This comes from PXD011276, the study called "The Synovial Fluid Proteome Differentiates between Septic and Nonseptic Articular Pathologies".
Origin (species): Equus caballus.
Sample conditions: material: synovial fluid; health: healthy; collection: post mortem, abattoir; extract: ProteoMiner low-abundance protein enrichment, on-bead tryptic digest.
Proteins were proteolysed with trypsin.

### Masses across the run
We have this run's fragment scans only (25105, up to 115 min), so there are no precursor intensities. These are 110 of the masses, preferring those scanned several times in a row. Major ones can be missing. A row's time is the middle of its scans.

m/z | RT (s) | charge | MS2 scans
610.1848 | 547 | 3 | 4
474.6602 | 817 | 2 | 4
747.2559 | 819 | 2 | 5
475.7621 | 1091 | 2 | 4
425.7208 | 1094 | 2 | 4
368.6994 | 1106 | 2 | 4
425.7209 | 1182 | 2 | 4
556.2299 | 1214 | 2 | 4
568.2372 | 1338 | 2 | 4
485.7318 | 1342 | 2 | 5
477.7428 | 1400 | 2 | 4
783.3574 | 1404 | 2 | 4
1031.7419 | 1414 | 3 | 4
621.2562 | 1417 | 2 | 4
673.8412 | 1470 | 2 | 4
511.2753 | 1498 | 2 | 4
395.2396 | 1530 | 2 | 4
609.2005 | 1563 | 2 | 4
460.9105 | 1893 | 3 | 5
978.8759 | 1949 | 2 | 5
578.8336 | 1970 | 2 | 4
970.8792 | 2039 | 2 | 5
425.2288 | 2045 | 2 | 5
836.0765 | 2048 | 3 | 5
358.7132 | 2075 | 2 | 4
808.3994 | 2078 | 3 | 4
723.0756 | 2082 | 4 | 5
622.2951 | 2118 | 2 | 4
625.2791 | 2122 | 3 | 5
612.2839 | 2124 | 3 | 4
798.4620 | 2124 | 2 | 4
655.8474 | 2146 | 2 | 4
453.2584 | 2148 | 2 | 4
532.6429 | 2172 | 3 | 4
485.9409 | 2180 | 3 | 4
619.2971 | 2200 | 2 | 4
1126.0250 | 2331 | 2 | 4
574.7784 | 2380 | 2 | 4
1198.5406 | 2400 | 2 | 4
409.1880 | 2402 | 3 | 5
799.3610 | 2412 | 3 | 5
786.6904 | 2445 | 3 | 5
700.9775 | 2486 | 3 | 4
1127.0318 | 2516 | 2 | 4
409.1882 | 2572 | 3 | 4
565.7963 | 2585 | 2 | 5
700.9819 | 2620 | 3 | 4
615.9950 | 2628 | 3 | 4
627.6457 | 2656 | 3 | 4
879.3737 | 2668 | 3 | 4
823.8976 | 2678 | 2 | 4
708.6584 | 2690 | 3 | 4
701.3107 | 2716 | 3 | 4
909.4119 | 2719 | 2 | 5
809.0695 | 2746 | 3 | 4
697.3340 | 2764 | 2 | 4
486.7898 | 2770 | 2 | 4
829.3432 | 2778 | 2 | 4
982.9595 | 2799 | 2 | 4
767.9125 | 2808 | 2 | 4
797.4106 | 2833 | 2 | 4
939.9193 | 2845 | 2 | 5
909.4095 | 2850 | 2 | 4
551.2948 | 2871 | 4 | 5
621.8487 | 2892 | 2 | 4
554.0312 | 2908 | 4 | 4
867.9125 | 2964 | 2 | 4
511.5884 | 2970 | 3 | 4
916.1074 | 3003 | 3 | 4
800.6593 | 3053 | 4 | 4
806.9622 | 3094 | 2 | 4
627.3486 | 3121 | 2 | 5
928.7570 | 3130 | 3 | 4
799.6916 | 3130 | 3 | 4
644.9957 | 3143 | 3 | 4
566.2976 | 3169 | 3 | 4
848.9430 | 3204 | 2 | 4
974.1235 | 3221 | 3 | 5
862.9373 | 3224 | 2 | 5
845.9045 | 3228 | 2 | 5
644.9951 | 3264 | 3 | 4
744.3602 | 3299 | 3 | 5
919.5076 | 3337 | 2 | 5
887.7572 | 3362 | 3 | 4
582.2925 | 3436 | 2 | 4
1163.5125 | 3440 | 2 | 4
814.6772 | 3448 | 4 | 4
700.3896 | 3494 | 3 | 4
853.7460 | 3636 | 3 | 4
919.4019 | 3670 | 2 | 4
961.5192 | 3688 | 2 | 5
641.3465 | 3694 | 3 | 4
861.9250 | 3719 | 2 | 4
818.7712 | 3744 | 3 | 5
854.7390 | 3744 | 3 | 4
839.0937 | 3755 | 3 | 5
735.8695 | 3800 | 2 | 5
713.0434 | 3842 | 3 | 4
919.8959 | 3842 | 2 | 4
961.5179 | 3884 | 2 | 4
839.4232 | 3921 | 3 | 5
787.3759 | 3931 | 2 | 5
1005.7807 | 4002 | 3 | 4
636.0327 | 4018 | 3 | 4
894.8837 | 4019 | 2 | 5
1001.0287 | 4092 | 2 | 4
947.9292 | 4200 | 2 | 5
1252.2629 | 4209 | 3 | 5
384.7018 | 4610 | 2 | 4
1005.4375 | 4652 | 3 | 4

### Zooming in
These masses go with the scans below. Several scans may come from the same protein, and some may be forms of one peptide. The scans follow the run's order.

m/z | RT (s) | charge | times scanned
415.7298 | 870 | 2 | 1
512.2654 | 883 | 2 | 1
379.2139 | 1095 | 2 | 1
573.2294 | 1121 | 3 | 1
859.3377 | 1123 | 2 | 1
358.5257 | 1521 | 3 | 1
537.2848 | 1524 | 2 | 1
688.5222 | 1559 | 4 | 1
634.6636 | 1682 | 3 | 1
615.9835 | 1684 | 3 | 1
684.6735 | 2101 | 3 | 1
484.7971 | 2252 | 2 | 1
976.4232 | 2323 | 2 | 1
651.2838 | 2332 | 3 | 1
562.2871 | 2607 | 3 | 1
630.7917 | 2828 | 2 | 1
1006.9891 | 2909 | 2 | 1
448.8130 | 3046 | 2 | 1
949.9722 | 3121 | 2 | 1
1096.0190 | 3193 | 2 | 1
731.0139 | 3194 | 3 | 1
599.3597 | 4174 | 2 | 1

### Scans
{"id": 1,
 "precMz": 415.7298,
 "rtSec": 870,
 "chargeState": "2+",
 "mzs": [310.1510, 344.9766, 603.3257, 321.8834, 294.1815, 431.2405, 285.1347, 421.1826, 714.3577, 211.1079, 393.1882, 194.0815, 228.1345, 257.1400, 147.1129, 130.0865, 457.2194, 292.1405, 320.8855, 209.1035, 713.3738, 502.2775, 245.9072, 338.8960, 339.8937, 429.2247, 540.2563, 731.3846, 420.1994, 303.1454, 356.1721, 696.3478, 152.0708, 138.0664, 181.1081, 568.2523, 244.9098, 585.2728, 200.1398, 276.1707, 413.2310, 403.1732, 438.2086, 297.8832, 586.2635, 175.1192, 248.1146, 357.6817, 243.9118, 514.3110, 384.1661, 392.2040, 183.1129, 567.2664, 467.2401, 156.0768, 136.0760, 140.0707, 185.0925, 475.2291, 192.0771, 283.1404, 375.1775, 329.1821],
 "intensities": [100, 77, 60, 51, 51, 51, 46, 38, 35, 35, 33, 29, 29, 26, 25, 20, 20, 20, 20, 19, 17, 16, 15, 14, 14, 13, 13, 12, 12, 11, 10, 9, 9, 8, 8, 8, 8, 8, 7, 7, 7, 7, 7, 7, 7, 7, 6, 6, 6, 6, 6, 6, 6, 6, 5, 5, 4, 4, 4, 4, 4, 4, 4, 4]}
Best hit: VQTAHFK
P(correct): 99%
Source protein: Complement C8 alpha chain (C8A, A0A5F5PQS3)
Ions assigned: {"y1": 147.11, "y2": 294.18, "y3": 431.24, "y4": 502.28, "y5": 603.33, "y6": 731.38, "b2": 228.13, "b3": 329.18, "y1-NH3": 130.09, "y2-H2O": 276.17, "y3-H2O": 413.23, "y6-H2O": 713.37, "y6-NH3": 714.36, "y6-NH3^2": 357.68, "b2-NH3": 211.11, "a2": 200.14, "TAH-H2O internal": 292.14, "TAH internal": 310.15, "AHF internal": 356.17, "QTAH internal": 438.21, "TAHF internal": 457.22}

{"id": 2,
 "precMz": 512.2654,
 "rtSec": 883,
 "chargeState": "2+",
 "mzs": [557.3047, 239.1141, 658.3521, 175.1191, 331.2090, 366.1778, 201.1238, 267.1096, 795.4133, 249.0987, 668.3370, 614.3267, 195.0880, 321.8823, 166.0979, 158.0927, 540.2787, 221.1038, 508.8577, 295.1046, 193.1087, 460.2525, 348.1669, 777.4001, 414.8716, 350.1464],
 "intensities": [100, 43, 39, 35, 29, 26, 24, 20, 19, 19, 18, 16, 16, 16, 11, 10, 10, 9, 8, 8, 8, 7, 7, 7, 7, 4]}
Best hit: VEHTPEGVR
P(correct): 99%
Source protein: Alpha-1,4 glucan phosphorylase (PYGB, F6ZD04)
Ions assigned: {"y1": 175.12, "y3": 331.21, "y4": 460.25, "y5": 557.30, "y6": 658.35, "y7": 795.41, "b3": 366.18, "y1-NH3": 158.09, "y5-NH3": 540.28, "y7-H2O": 777.40, "b3-H2O": 348.17, "a2": 201.12, "HT-H2O internal": 221.10, "HT internal": 239.11, "EH-H2O internal": 249.10, "EH internal": 267.11}

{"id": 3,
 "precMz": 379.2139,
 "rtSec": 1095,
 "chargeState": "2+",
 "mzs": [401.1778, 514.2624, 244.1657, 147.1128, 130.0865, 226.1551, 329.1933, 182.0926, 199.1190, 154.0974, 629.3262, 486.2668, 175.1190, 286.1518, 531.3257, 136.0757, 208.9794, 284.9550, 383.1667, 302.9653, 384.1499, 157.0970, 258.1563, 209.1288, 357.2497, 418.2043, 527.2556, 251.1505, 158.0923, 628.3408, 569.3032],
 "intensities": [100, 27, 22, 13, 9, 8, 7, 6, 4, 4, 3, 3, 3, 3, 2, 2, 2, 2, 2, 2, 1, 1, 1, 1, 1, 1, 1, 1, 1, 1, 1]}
Best hit: GASGGALPK
P(correct): 80%
Competing matches: another sequence or form, 20%
Source protein: Ubiquitin carboxyl-terminal hydrolase (USP13, F7AWD8), if the peptide is right
Ions assigned: {"y1": 147.11, "y2": 244.17, "y3": 357.25, "b6": 401.18, "b7": 514.26, "y1-NH3": 130.09, "y2-H2O": 226.16, "b6-H2O": 383.17, "a7": 486.27}

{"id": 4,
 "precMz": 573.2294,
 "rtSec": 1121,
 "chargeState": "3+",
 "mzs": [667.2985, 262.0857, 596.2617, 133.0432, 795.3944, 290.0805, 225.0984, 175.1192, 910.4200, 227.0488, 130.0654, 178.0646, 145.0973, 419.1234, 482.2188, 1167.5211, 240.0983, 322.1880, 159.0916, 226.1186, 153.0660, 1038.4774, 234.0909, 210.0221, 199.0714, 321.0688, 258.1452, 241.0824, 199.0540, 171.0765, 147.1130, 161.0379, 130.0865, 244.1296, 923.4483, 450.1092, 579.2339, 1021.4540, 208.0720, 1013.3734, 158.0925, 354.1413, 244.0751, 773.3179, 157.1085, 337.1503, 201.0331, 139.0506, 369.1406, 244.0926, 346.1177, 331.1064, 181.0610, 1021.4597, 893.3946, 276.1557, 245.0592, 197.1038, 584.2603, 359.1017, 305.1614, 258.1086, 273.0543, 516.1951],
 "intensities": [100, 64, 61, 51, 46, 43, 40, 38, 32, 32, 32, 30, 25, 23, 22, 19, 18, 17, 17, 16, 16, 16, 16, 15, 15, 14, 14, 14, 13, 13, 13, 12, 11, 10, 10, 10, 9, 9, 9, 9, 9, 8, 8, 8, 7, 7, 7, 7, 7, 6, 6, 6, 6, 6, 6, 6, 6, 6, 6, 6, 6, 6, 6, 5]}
Best hit: TC(cam)C(cam)EEQDKANC(cam)FR
P(correct): 99%
Source protein: Afamin (AFM, F7B3I5)
Ions assigned: {"y1": 175.12, "y2": 322.19, "y3": 482.22, "y4": 596.26, "y5": 667.30, "y6": 795.39, "y7": 910.42, "y8": 1038.48, "y9": 1167.52, "y9^2": 584.26, "b2": 262.09, "y1-H2O": 157.11, "y1-NH3": 158.09, "y2-NH3": 305.16, "y4-NH3": 579.23, "y7-NH3": 893.39, "y8-NH3": 1021.45, "b2-H2O": 244.08, "a2": 234.09, "EQ-H2O internal": 240.10, "QD internal": 244.09, "DK internal": 244.13, "EQ internal": 258.11, "C(cam)E internal": 290.08, "C(cam)C(cam) internal": 321.07, "ANC(cam) internal": 346.12, "C(cam)EE internal": 419.12, "C(cam)C(cam)E internal": 450.11, "imm. C(cam)": 133.04}

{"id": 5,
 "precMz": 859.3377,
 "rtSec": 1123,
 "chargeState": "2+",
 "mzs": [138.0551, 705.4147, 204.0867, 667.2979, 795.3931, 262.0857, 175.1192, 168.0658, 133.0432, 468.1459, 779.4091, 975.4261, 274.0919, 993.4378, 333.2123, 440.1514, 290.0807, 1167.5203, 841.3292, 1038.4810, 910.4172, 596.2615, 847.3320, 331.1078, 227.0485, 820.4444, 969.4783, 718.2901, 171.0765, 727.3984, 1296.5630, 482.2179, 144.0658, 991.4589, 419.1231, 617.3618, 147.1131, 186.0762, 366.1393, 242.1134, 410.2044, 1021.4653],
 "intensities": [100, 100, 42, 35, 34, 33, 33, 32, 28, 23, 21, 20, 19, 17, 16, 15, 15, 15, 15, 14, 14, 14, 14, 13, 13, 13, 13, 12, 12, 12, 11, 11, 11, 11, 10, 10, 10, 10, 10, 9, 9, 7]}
Same neutral mass as scan 4, in a different charge state and at about the same time. The peaks in common include scan 4's y1, y3, y4, y5, y6, y7, y8 and y9.
Best hit: TC(cam)C(cam)EEQDKANC(cam)FR
P(correct): 99%
Source protein: Afamin (AFM, F7B3I5)
Ions assigned: {"y1": 175.12, "y3": 482.22, "y4": 596.26, "y5": 667.30, "y6": 795.39, "y7": 910.42, "y8": 1038.48, "y9": 1167.52, "y10": 1296.56, "b2": 262.09, "C(cam)EE internal": 419.12, "imm. C(cam)": 133.04}

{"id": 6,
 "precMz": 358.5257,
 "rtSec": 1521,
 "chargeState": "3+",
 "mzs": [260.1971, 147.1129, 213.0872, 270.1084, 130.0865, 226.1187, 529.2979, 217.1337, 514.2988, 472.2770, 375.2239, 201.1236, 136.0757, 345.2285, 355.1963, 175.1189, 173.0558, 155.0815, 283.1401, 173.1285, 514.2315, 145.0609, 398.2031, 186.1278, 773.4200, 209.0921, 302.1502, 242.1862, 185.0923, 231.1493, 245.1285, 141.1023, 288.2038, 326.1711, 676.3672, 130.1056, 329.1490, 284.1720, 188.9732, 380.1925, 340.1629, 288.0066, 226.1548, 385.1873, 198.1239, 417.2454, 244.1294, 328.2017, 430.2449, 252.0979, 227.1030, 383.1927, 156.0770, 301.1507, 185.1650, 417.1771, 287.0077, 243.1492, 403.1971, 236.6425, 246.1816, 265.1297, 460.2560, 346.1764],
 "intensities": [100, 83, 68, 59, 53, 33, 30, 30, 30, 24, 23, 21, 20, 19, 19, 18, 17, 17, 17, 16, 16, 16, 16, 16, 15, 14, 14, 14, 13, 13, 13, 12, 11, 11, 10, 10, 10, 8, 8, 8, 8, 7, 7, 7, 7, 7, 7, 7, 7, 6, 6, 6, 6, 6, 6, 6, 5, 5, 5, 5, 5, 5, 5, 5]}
Best hit: GDKPFGPDLK
P(correct): 99%
Source protein: Serpin family F member 2 (SERPINF2, A0A9L0TER8)
Ions assigned: {"y1": 147.11, "y2": 260.20, "y3": 375.22, "y4": 472.28, "y4^2": 236.64, "y5": 529.30, "y6": 676.37, "y7": 773.42, "b2": 173.06, "b3": 301.15, "b4": 398.20, "y1-NH3": 130.09, "y2-H2O": 242.19, "b3-H2O": 283.14, "b4-H2O": 380.19, "a2": 145.06, "GPD internal": 270.11, "PFG internal": 302.15, "PDL internal": 326.17, "GPDL internal": 383.19, "FGPD internal": 417.18, "KPFG internal": 430.24, "PFGPD internal": 514.23}

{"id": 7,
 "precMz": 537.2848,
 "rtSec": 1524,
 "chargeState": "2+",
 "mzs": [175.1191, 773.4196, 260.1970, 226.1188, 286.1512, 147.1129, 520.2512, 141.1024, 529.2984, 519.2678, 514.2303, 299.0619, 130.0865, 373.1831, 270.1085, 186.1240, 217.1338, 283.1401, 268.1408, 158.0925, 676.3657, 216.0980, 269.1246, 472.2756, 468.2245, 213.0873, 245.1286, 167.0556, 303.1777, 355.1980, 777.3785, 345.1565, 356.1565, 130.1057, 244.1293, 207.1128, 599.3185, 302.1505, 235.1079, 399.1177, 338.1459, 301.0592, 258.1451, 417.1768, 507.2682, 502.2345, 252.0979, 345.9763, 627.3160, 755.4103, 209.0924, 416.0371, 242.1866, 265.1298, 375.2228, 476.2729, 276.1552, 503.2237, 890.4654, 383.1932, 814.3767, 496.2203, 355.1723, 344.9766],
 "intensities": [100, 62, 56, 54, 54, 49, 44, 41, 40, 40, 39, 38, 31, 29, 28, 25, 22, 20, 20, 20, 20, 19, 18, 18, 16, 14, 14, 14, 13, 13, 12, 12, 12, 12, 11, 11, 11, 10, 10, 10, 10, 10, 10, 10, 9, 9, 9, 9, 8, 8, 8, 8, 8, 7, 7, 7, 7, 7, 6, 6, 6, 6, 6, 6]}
The same neutral mass as scan 6, in a different charge state and at about the same time. Shared peaks include that scan's y1, y2, y3, y4, y5, y6 and y7.
Best hit: GDKPFGPDLK
P(correct): 99%
Source protein: Serpin family F member 2 (SERPINF2, A0A9L0TER8)
Ions assigned: {"y1": 147.11, "y2": 260.20, "y3": 375.22, "y4": 472.28, "y5": 529.30, "y6": 676.37, "y7": 773.42, "b8": 814.38, "y1-NH3": 130.09, "y2-H2O": 242.19, "y7-H2O": 755.41, "b3-H2O": 283.14, "GPD internal": 270.11, "PFG internal": 302.15, "GPDL internal": 383.19, "FGPD internal": 417.18, "PFGPD internal": 514.23, "PFGPDL internal": 627.32}

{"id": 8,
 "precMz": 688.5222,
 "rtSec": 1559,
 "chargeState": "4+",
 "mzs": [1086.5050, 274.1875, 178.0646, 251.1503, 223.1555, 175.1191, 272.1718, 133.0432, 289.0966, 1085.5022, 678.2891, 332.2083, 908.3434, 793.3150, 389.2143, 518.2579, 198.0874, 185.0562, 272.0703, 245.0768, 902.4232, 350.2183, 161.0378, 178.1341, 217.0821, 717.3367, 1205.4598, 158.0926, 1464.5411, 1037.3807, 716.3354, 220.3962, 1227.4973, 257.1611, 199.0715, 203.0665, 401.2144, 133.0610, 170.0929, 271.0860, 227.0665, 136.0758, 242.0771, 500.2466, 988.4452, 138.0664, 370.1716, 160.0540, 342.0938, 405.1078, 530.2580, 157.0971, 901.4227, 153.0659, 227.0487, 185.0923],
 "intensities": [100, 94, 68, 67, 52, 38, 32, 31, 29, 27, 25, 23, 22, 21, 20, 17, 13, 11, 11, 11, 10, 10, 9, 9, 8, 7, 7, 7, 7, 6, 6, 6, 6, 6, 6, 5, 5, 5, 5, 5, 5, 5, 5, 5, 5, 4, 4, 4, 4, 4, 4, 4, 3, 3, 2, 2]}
Best hit: HLVC(cam)NGDRDC(cam)LDGSDEDDC(cam)EDVR
P(correct): 99%
Source protein: Complement C8 alpha chain (C8A, A0A5F5PQS3)
Ions assigned: {"y1": 175.12, "y2": 274.19, "y3": 389.21, "y4": 518.26, "y5": 678.29, "y6": 793.32, "y7": 908.34, "y8": 1037.38, "b2": 251.15, "b3": 350.22, "b10": 1227.50, "y1-NH3": 158.09, "y2-NH3": 257.16, "y4-H2O": 500.25, "b3-H2O": 332.21, "a2": 223.16, "SD-H2O internal": 185.06, "SD internal": 203.07, "DE-CO internal": 217.08, "DE-H2O internal": 227.07, "DE internal": 245.08, "DC(cam)E internal": 405.11, "imm. C(cam)": 133.04}
Looks chimeric with: C(cam)QPSGQWEEPR, charge 2, m/z 687.30; its peaks: y2 272.17, b2 289.10, y3 401.21, y4 530.26, y5 716.34, y7 901.42, y8 988.45, y9 1085.50

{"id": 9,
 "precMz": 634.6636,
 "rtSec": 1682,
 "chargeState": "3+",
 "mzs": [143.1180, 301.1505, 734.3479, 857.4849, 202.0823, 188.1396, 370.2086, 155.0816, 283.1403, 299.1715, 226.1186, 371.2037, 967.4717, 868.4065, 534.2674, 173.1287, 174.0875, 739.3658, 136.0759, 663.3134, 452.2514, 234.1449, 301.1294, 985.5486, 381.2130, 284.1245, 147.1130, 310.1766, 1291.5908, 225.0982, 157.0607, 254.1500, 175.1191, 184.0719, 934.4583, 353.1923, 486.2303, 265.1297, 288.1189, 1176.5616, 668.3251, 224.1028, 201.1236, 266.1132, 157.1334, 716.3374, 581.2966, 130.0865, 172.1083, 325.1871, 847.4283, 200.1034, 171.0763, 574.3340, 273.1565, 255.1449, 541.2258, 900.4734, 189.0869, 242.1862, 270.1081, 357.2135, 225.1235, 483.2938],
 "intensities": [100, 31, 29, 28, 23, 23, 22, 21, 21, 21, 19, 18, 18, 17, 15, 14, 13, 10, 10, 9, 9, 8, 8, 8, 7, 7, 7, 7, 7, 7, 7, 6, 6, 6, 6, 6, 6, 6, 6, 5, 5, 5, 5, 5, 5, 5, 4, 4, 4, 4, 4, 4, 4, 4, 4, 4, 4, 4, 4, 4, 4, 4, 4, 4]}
Best hit: (cam)-LQALKDGGGASLAEYHSK
P(correct): 75%
Competing matches: another sequence or form, 25%
Source protein: Apolipoprotein A-I (APOA1, A0A9L0RR06), if the peptide is right
Ions assigned: {"y1": 147.11, "y2": 234.14, "y3": 371.20, "y4": 534.27, "y5": 663.31, "y6": 734.35, "y7": 847.43, "y8": 934.46, "y12": 1176.56, "y13": 1291.59, "b2": 299.17, "b3": 370.21, "b4": 483.29, "y1-NH3": 130.09, "y3-H2O": 353.19, "y6-H2O": 716.34, "a1": 143.12, "QA-CO internal": 172.11, "SL-CO internal": 173.13, "QA internal": 200.10, "SL internal": 201.12, "HS internal": 225.10, "LK internal": 242.19, "YH internal": 301.13, "KDG internal": 301.15, "LKD internal": 357.21, "imm. Y": 136.08}

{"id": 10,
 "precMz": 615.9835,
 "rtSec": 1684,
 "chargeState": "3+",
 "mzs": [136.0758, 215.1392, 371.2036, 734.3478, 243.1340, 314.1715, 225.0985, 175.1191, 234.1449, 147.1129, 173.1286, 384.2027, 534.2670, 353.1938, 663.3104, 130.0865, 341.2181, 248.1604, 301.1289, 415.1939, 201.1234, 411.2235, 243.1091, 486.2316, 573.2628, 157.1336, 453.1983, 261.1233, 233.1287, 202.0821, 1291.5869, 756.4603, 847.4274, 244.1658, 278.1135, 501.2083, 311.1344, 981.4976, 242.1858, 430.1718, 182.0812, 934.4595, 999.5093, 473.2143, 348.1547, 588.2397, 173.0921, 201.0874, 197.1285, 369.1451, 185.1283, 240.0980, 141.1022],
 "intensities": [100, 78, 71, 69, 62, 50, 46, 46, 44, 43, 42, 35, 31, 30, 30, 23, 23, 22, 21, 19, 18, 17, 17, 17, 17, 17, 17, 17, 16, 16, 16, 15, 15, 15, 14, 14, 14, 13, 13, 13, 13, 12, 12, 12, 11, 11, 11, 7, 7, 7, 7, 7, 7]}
Best hit: LQ(deam)ALKDGGGASLAEYHSK
P(correct): 98%
Source protein: Apolipoprotein A-I (APOA1, A0A9L0RR06)
Ions assigned: {"y1": 147.11, "y2": 234.14, "y3": 371.20, "y4": 534.27, "y5": 663.31, "y6": 734.35, "y7": 847.43, "y8": 934.46, "y13": 1291.59, "b2": 243.13, "b3": 314.17, "b11": 999.51, "y1-NH3": 130.09, "y3-H2O": 353.19, "b8-NH3^2": 384.20, "b11-H2O": 981.50, "a2": 215.14, "AL-CO internal": 157.13, "Q(deam)A-CO internal": 173.09, "SL-CO internal": 173.13, "AL internal": 185.13, "Q(deam)A internal": 201.09, "SL internal": 201.12, "HS internal": 225.10, "LK internal": 242.19, "GGGA internal": 243.11, "YH internal": 301.13, "EYH internal": 430.17, "AEYH internal": 501.21, "imm. Y": 136.08}

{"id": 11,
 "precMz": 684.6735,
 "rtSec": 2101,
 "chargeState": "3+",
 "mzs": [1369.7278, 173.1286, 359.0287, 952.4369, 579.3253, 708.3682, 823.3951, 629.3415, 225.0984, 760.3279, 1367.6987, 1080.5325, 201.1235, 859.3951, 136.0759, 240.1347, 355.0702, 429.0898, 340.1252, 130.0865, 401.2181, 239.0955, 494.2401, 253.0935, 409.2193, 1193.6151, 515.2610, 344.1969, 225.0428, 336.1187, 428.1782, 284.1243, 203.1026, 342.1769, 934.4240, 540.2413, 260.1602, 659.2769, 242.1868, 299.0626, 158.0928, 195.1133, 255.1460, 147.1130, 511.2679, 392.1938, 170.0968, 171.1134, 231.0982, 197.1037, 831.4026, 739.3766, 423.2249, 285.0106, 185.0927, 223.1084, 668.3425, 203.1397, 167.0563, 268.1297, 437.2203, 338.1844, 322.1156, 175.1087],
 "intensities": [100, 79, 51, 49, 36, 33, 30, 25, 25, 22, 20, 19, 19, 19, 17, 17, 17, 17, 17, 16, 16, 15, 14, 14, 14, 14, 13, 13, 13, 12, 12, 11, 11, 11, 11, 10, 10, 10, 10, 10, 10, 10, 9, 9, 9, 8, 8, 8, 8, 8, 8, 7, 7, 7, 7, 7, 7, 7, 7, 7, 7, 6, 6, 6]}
Best hit: SLSHDYGVLKEDEGIAYR
P(correct): 99%
Source protein: Peroxiredoxin-2 (PRDX2, F7BFT1)
Ions assigned: {"y2": 338.18, "y3": 409.22, "y5": 579.33, "y6": 708.37, "y7": 823.40, "y8": 952.44, "y9": 1080.53, "y10": 1193.62, "b2": 201.12, "b5": 540.24, "b7": 760.33, "b8": 859.40, "y1-NH3": 158.09, "y3-NH3": 392.19, "y8-H2O": 934.42, "a2": 173.13, "a3": 260.16, "a8": 831.40, "SHD-H2O internal": 322.12, "DYG internal": 336.12, "SHD internal": 340.13, "imm. Y": 136.08}

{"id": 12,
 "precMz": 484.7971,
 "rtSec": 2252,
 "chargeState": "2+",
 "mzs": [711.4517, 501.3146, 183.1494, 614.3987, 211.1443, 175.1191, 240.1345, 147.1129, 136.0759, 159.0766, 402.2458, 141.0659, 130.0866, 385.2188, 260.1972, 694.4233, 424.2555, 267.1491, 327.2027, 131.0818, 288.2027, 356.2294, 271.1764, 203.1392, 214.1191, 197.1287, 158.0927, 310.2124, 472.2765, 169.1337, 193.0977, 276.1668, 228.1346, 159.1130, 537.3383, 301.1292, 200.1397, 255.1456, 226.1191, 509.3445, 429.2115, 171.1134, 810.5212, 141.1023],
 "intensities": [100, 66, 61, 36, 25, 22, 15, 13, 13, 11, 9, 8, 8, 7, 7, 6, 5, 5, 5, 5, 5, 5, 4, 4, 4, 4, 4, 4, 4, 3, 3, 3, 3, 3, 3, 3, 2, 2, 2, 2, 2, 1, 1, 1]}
Best hit: ASVPIVNLR
P(correct): 99%
Source protein: Collagen alpha-1(XVIII) chain (COL18A1, F6XNR9)
Ions assigned: {"y1": 175.12, "y2": 288.20, "y3": 402.25, "y4": 501.31, "y5": 614.40, "y6": 711.45, "y6^2": 356.23, "y7": 810.52, "b2": 159.08, "y1-NH3": 158.09, "y2-NH3": 271.18, "y3-NH3": 385.22, "y6-NH3": 694.42, "b2-H2O": 141.07, "b3-H2O": 240.13, "a2": 131.08, "VP-CO internal": 169.13, "PI-CO internal": 183.15, "VP internal": 197.13, "NL-CO internal": 200.14, "PI internal": 211.14, "VN internal": 214.12, "NL internal": 228.13, "VPI internal": 310.21, "IVN internal": 327.20, "PIVN internal": 424.26, "PIVNL internal": 537.34}

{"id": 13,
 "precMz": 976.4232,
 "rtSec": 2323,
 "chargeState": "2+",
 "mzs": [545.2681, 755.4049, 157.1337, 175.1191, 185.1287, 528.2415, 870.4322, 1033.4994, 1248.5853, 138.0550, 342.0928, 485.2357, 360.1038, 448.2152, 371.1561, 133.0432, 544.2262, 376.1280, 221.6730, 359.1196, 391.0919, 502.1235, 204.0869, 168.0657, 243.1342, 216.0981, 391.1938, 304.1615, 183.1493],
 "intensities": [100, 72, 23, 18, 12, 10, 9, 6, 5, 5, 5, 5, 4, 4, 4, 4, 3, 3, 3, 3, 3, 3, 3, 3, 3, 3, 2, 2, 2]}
Best hit: AIEDDC(cam)SQYDPIPGSER
P(correct): 99%
Source protein: Complement C8 alpha chain (C8A, A0A5F5PQS3)
Ions assigned: {"y1": 175.12, "y2": 304.16, "y3": 391.19, "y4": 448.22, "y5": 545.27, "y7": 755.40, "y8": 870.43, "y9": 1033.50, "y11": 1248.59, "b2": 185.13, "b5": 544.23, "y5-NH3": 528.24, "a2": 157.13, "SQ internal": 216.10, "IE internal": 243.13, "EDD-H2O internal": 342.09, "EDD internal": 360.10, "PGSE internal": 371.16, "C(cam)SQ internal": 376.13, "DDC(cam) internal": 391.09, "imm. C(cam)": 133.04}

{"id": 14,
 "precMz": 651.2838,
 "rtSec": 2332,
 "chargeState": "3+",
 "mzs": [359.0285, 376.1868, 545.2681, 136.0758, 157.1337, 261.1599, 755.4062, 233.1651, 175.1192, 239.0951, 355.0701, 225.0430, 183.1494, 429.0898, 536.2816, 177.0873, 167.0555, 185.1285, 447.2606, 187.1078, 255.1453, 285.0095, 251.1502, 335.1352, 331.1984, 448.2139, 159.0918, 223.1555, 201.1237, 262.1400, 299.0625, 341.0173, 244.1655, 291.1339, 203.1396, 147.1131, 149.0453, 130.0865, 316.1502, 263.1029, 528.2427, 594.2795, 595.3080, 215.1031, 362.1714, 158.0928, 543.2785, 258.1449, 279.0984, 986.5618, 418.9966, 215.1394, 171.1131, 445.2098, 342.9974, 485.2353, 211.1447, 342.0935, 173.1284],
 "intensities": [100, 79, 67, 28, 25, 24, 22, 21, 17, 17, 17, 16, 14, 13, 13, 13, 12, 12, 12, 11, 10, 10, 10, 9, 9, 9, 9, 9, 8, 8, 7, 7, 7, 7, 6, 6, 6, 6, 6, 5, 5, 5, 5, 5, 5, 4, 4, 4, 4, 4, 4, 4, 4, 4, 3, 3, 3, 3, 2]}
The same neutral mass as scan 13, in a different charge state and at about the same time. Shared peaks include scan 13's b2, y1, y4, y5 and y7.
Best hit: AIEDDC(cam)SQYDPIPGSER
P(correct): 90%
Source protein: Complement C8 alpha chain (C8A, A0A5F5PQS3)
Ions assigned: {"y1": 175.12, "y4": 448.21, "y5": 545.27, "y7": 755.41, "b2": 185.13, "y1-NH3": 158.09, "y5-NH3": 528.24, "a2": 157.13, "imm. Y": 136.08}

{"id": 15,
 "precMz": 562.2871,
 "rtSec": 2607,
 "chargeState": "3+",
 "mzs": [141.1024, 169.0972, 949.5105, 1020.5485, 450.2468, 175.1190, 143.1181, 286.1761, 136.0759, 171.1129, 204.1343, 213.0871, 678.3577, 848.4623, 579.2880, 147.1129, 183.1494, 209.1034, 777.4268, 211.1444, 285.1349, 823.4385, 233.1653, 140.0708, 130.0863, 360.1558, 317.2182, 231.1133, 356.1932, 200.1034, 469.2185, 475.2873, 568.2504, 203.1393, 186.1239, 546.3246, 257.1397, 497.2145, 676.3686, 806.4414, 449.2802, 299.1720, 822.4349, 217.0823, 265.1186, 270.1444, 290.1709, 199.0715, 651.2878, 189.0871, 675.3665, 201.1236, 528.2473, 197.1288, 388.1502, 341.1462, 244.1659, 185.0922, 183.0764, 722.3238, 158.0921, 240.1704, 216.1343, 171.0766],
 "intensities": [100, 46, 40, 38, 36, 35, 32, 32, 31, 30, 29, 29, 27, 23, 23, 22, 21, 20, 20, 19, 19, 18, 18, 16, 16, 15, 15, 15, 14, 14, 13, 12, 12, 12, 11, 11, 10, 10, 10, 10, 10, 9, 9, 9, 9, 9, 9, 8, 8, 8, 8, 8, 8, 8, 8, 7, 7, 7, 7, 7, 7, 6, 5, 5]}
Best hit: PAPDFHATAVVEGAFR
P(correct): 99%
Source protein: Peroxiredoxin-2 (PRDX2, F7BFT1)
Ions assigned: {"y1": 175.12, "y4": 450.25, "y5": 579.29, "y6": 678.36, "y7": 777.43, "y8": 848.46, "y9": 949.51, "y10": 1020.55, "b2": 169.10, "b5": 528.25, "y1-NH3": 158.09, "a2": 141.10, "PDF internal": 360.16, "PDFH internal": 497.21, "PDFHA internal": 568.25}

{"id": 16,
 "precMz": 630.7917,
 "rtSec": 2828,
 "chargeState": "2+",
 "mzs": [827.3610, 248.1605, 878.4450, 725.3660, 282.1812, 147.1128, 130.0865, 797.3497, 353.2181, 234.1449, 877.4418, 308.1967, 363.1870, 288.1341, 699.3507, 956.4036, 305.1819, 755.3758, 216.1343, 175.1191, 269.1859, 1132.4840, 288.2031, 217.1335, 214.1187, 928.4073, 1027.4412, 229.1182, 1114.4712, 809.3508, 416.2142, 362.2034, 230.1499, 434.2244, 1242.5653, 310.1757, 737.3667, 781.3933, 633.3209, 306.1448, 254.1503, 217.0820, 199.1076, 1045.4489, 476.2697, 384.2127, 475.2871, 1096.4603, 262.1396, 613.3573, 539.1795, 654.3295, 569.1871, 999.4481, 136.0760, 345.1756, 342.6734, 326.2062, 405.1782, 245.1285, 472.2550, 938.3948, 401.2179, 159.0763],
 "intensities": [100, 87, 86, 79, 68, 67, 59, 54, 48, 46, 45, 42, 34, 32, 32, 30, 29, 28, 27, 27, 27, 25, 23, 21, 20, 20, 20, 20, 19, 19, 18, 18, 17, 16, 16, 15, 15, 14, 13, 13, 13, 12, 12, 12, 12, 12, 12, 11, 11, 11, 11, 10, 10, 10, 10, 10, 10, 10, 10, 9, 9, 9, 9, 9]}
Best hit: ASFLAAIDEASK, carrying a calcium ion in place of two protons (+37.947 Da) at an undetermined site
P(correct): 90%
Source protein: Apolipoprotein A-I (APOA1, A0A9L0RR06)
Ions assigned: {"y1": 147.11, "y2": 234.14, "y3": 305.18, "y4": 434.22, "b2": 159.08, "b3": 306.14, "b8": 827.36, "b9": 956.40, "b10": 1027.44, "b11": 1114.47, "y1-NH3": 130.09, "y2-H2O": 216.13, "y4-H2O": 416.21, "y5-H2O": 569.19, "b3-H2O": 288.13, "b4-H2O": 401.22, "b5-H2O": 472.26, "b8-H2O": 809.35, "b9-H2O": 938.39, "b11-H2O": 1096.46, "a9": 928.41, "a10": 999.45}

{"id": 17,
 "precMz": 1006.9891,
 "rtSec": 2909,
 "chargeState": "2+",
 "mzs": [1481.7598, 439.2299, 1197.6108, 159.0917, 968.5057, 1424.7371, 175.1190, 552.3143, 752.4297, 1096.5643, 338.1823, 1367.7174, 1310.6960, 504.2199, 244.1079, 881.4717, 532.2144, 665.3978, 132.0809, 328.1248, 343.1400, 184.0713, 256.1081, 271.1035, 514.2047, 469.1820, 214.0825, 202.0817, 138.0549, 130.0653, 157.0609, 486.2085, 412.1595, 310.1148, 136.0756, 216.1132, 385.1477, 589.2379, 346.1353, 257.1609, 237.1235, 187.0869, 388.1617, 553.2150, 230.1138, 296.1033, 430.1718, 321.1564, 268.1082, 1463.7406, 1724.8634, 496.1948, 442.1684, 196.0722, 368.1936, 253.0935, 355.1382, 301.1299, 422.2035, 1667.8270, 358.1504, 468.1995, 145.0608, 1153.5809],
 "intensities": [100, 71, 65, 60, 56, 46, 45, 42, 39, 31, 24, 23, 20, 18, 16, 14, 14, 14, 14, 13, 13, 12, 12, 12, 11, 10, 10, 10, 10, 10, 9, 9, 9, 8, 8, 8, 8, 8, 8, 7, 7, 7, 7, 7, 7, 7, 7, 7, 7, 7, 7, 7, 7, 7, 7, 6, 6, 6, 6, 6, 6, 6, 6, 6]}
Best hit: GGSSGWGGGLTQSESIITYR
P(correct): 99%
Source protein: Complement C8 alpha chain (C8A, A0A5F5PQS3)
Ions assigned: {"y1": 175.12, "y2": 338.18, "y3": 439.23, "y4": 552.31, "y5": 665.40, "y6": 752.43, "y7": 881.47, "y8": 968.51, "y9": 1096.56, "y10": 1197.61, "y11": 1310.70, "y12": 1367.72, "y13": 1424.74, "y14": 1481.76, "y15": 1667.83, "y16": 1724.86, "b3": 202.08, "b5": 346.14, "b6": 532.21, "b7": 589.24, "y2-NH3": 321.16, "y3-NH3": 422.20, "y14-H2O": 1463.74, "b3-H2O": 184.07, "b4-H2O": 271.10, "b5-H2O": 328.12, "b6-H2O": 514.20, "a6": 504.22, "GS internal": 145.06, "GW-CO internal": 216.11, "TQ internal": 230.11, "GW internal": 244.11, "GWG internal": 301.13, "GWGG internal": 358.15, "SGWG internal": 388.16, "imm. Y": 136.08, "imm. W": 159.09}

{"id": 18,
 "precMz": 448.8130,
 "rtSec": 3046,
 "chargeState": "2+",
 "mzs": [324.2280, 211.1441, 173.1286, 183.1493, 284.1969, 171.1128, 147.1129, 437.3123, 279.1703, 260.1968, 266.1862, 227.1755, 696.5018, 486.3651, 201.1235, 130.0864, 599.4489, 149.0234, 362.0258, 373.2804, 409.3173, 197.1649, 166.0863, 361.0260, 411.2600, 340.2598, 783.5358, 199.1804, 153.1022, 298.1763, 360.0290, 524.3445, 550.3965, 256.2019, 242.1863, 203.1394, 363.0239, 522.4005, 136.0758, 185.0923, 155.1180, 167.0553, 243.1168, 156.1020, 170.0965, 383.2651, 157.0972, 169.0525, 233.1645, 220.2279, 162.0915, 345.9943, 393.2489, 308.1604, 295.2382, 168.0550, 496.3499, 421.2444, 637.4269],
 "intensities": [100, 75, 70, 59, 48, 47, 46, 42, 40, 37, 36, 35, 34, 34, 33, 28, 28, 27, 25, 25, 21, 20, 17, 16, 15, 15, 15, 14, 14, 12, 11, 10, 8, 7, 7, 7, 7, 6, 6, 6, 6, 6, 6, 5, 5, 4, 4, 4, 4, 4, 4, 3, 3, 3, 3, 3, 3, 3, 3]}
Best hit: ISPLLLLK
P(correct): 99%
Source protein: Serpin family F member 2 (SERPINF2, A0A9L0TER8)
Ions assigned: {"y1": 147.11, "y2": 260.20, "y3": 373.28, "y4": 486.37, "y5": 599.45, "y6": 696.50, "y7": 783.54, "b2": 201.12, "b3": 298.18, "b4": 411.26, "b5": 524.34, "b6": 637.43, "y1-NH3": 130.09, "y2-H2O": 242.19, "y7-H2O^2": 383.27, "b4-H2O": 393.25, "a2": 173.13, "a5": 496.35, "PLL internal": 324.23, "LLL internal": 340.26, "PLLL internal": 437.31, "PLLLL internal": 550.40}

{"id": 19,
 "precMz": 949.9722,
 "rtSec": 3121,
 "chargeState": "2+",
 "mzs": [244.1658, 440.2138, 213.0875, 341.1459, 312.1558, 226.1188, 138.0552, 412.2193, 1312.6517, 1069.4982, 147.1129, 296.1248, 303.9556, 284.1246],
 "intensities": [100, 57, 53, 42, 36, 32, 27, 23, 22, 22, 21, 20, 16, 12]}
Best hit: (cam)-APDVFPLTIC(cam)GNTPDPK
P(correct): 40%
Competing matches: another sequence or form, 60%
Source protein: Immunoglobulin heavy constant mu (IGHM, H9GZQ9), if the peptide is right
Ions assigned: {"y1": 147.11, "y2": 244.17, "y12": 1312.65, "b2": 226.12, "b3": 341.15, "b4": 440.21, "a4": 412.22, "PD internal": 213.09, "PDV internal": 312.16}

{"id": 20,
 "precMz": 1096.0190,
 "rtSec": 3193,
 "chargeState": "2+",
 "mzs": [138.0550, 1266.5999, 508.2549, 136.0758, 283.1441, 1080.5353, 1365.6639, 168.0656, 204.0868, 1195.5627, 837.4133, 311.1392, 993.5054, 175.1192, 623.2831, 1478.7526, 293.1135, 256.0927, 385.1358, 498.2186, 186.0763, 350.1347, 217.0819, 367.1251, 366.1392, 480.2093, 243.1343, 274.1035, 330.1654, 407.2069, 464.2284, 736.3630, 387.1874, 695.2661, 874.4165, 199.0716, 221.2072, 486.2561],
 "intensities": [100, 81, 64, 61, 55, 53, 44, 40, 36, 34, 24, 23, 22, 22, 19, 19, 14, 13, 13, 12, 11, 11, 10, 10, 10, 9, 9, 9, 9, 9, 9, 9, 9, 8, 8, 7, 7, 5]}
Best hit: FYEGSELVADSGVTIDTTMR
P(correct): 99%
Source protein: Thrombospondin-4 (THBS4, F7E0P3)
Ions assigned: {"y1": 175.12, "y3": 407.21, "y4": 508.25, "y5": 623.28, "y6": 736.36, "y7": 837.41, "y9": 993.51, "y10": 1080.54, "y11": 1195.56, "y12": 1266.60, "y13": 1365.66, "y14": 1478.75, "b2": 311.14, "b6-H2O": 695.27, "a2": 283.14, "SE-H2O internal": 199.07, "SE internal": 217.08, "EL internal": 243.13, "EGS-H2O internal": 256.09, "EGS internal": 274.10, "YE internal": 293.11, "SEL internal": 330.17, "YEG internal": 350.13, "GSEL internal": 387.19, "imm. Y": 136.08}

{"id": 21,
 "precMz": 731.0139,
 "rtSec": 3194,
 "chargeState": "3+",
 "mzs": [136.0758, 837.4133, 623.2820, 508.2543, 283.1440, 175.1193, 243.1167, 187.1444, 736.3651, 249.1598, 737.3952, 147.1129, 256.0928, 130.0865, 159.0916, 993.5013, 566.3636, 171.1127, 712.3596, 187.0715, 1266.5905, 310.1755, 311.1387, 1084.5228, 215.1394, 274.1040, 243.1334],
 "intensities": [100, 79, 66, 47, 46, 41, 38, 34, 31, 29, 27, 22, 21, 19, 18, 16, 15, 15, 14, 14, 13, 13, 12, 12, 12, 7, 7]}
Same neutral mass as scan 20, in a different charge state and at about the same time. Shared peaks include scan 20's b2, y1, y4, y5, y6, y7, y9 and y12.
Best hit: FYEGSELVADSGVTIDTTMR
P(correct): 90%
Source protein: Thrombospondin-4 (THBS4, F7E0P3)
Ions assigned: {"y1": 175.12, "y4": 508.25, "y5": 623.28, "y6": 736.37, "y7": 837.41, "y9": 993.50, "y12": 1266.59, "b2": 311.14, "a2": 283.14, "VA internal": 171.11, "EG internal": 187.07, "TI-CO internal": 187.14, "TI internal": 215.14, "EL internal": 243.13, "EGS-H2O internal": 256.09, "EGS internal": 274.10, "imm. Y": 136.08}

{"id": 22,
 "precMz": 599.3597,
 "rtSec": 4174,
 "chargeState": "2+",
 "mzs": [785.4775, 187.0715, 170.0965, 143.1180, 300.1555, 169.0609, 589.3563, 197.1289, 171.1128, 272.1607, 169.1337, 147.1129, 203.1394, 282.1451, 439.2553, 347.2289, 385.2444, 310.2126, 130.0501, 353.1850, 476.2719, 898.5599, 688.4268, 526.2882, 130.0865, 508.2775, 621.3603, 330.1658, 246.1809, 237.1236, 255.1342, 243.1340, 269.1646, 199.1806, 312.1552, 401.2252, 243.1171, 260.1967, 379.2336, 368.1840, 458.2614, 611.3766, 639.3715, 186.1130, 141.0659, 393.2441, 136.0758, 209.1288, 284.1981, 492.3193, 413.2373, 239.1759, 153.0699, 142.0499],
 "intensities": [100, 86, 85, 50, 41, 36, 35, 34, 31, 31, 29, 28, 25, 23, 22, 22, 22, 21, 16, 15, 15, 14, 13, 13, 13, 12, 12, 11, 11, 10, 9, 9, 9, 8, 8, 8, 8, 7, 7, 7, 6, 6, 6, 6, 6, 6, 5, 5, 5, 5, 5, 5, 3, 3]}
Best hit: Q(deam)GLLPVLESLK
P(correct): 99%
Source protein: Apolipoprotein A-I (APOA1, A0A9L0RR06)
Ions assigned: {"y1": 147.11, "y2": 260.20, "y3": 347.23, "y4": 476.27, "y5": 589.36, "y6": 688.43, "y7": 785.48, "y7^2": 393.24, "y8": 898.56, "b2": 187.07, "b3": 300.16, "b4": 413.24, "y1-NH3": 130.09, "y4-H2O": 458.26, "b2-H2O": 169.06, "b3-H2O": 282.15, "a3": 272.16, "a4": 385.24, "GL-CO internal": 143.12, "PV-CO internal": 169.13, "GL internal": 171.11, "PV internal": 197.13, "LE internal": 243.13, "GLL internal": 284.20, "LPV internal": 310.21, "LES-H2O internal": 312.16, "LES internal": 330.17, "PVLE internal": 439.26, "PVLES internal": 526.29, "PVLESL internal": 639.37}

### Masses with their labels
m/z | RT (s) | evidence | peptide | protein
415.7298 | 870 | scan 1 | VQTAHFK | C8A
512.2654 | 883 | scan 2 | VEHTPEGVR | PYGB
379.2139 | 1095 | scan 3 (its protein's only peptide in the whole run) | GASGGALPK (uncertain) | USP13, if the peptide is right (rests on one peptide)
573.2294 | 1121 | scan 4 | TC(cam)C(cam)EEQDKANC(cam)FR | AFM
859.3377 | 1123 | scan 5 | TC(cam)C(cam)EEQDKANC(cam)FR | AFM
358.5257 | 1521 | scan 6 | GDKPFGPDLK | SERPINF2
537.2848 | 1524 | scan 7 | GDKPFGPDLK | SERPINF2
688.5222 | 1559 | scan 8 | HLVC(cam)NGDRDC(cam)LDGSDEDDC(cam)EDVR | C8A
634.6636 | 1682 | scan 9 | (cam)-LQALKDGGGASLAEYHSK (uncertain) | APOA1, if the peptide is right
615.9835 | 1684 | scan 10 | LQ(deam)ALKDGGGASLAEYHSK | APOA1
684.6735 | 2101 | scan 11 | SLSHDYGVLKEDEGIAYR | PRDX2
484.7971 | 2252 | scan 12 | ASVPIVNLR | COL18A1
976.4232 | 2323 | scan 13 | AIEDDC(cam)SQYDPIPGSER | C8A
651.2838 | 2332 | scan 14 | AIEDDC(cam)SQYDPIPGSER | C8A
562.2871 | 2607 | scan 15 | PAPDFHATAVVEGAFR | PRDX2
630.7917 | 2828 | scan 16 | ASFLAAIDEASK + a calcium ion in place of two protons (+37.947 Da) (site open) | APOA1
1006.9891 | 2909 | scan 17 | GGSSGWGGGLTQSESIITYR | C8A
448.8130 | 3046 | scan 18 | ISPLLLLK | SERPINF2
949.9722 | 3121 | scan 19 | (cam)-APDVFPLTIC(cam)GNTPDPK (only a guess) | IGHM, if the peptide is right
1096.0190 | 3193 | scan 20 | FYEGSELVADSGVTIDTTMR | THBS4
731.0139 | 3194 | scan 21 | FYEGSELVADSGVTIDTTMR | THBS4
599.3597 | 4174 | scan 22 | Q(deam)GLLPVLESLK | APOA1

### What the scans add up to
- Scans 1, 8, 13, 14 and 17: 4 peptides of Complement C8 alpha chain (C8A, A0A5F5PQS3). These scans cover residues 115-154, 299-305 and 430-449 of its 589 residues.
- Scans 6, 7 and 18: 2 peptides of Serpin family F member 2 (SERPINF2, A0A9L0TER8). These scans cover residues 108-115 and 530-539 of its 555 residues.
- Scans 10, 16 and 22: 3 peptides of Apolipoprotein A-I (APOA1, A0A9L0RR06). These scans cover residues 186-203 and 224-246 of its 251 residues. Scan 9 may belong here too.
- Scans 11 and 15: 2 peptides of Peroxiredoxin-2 (PRDX2, F7BFT1). These scans cover residues 11-26 and 110-127 of its 230 residues.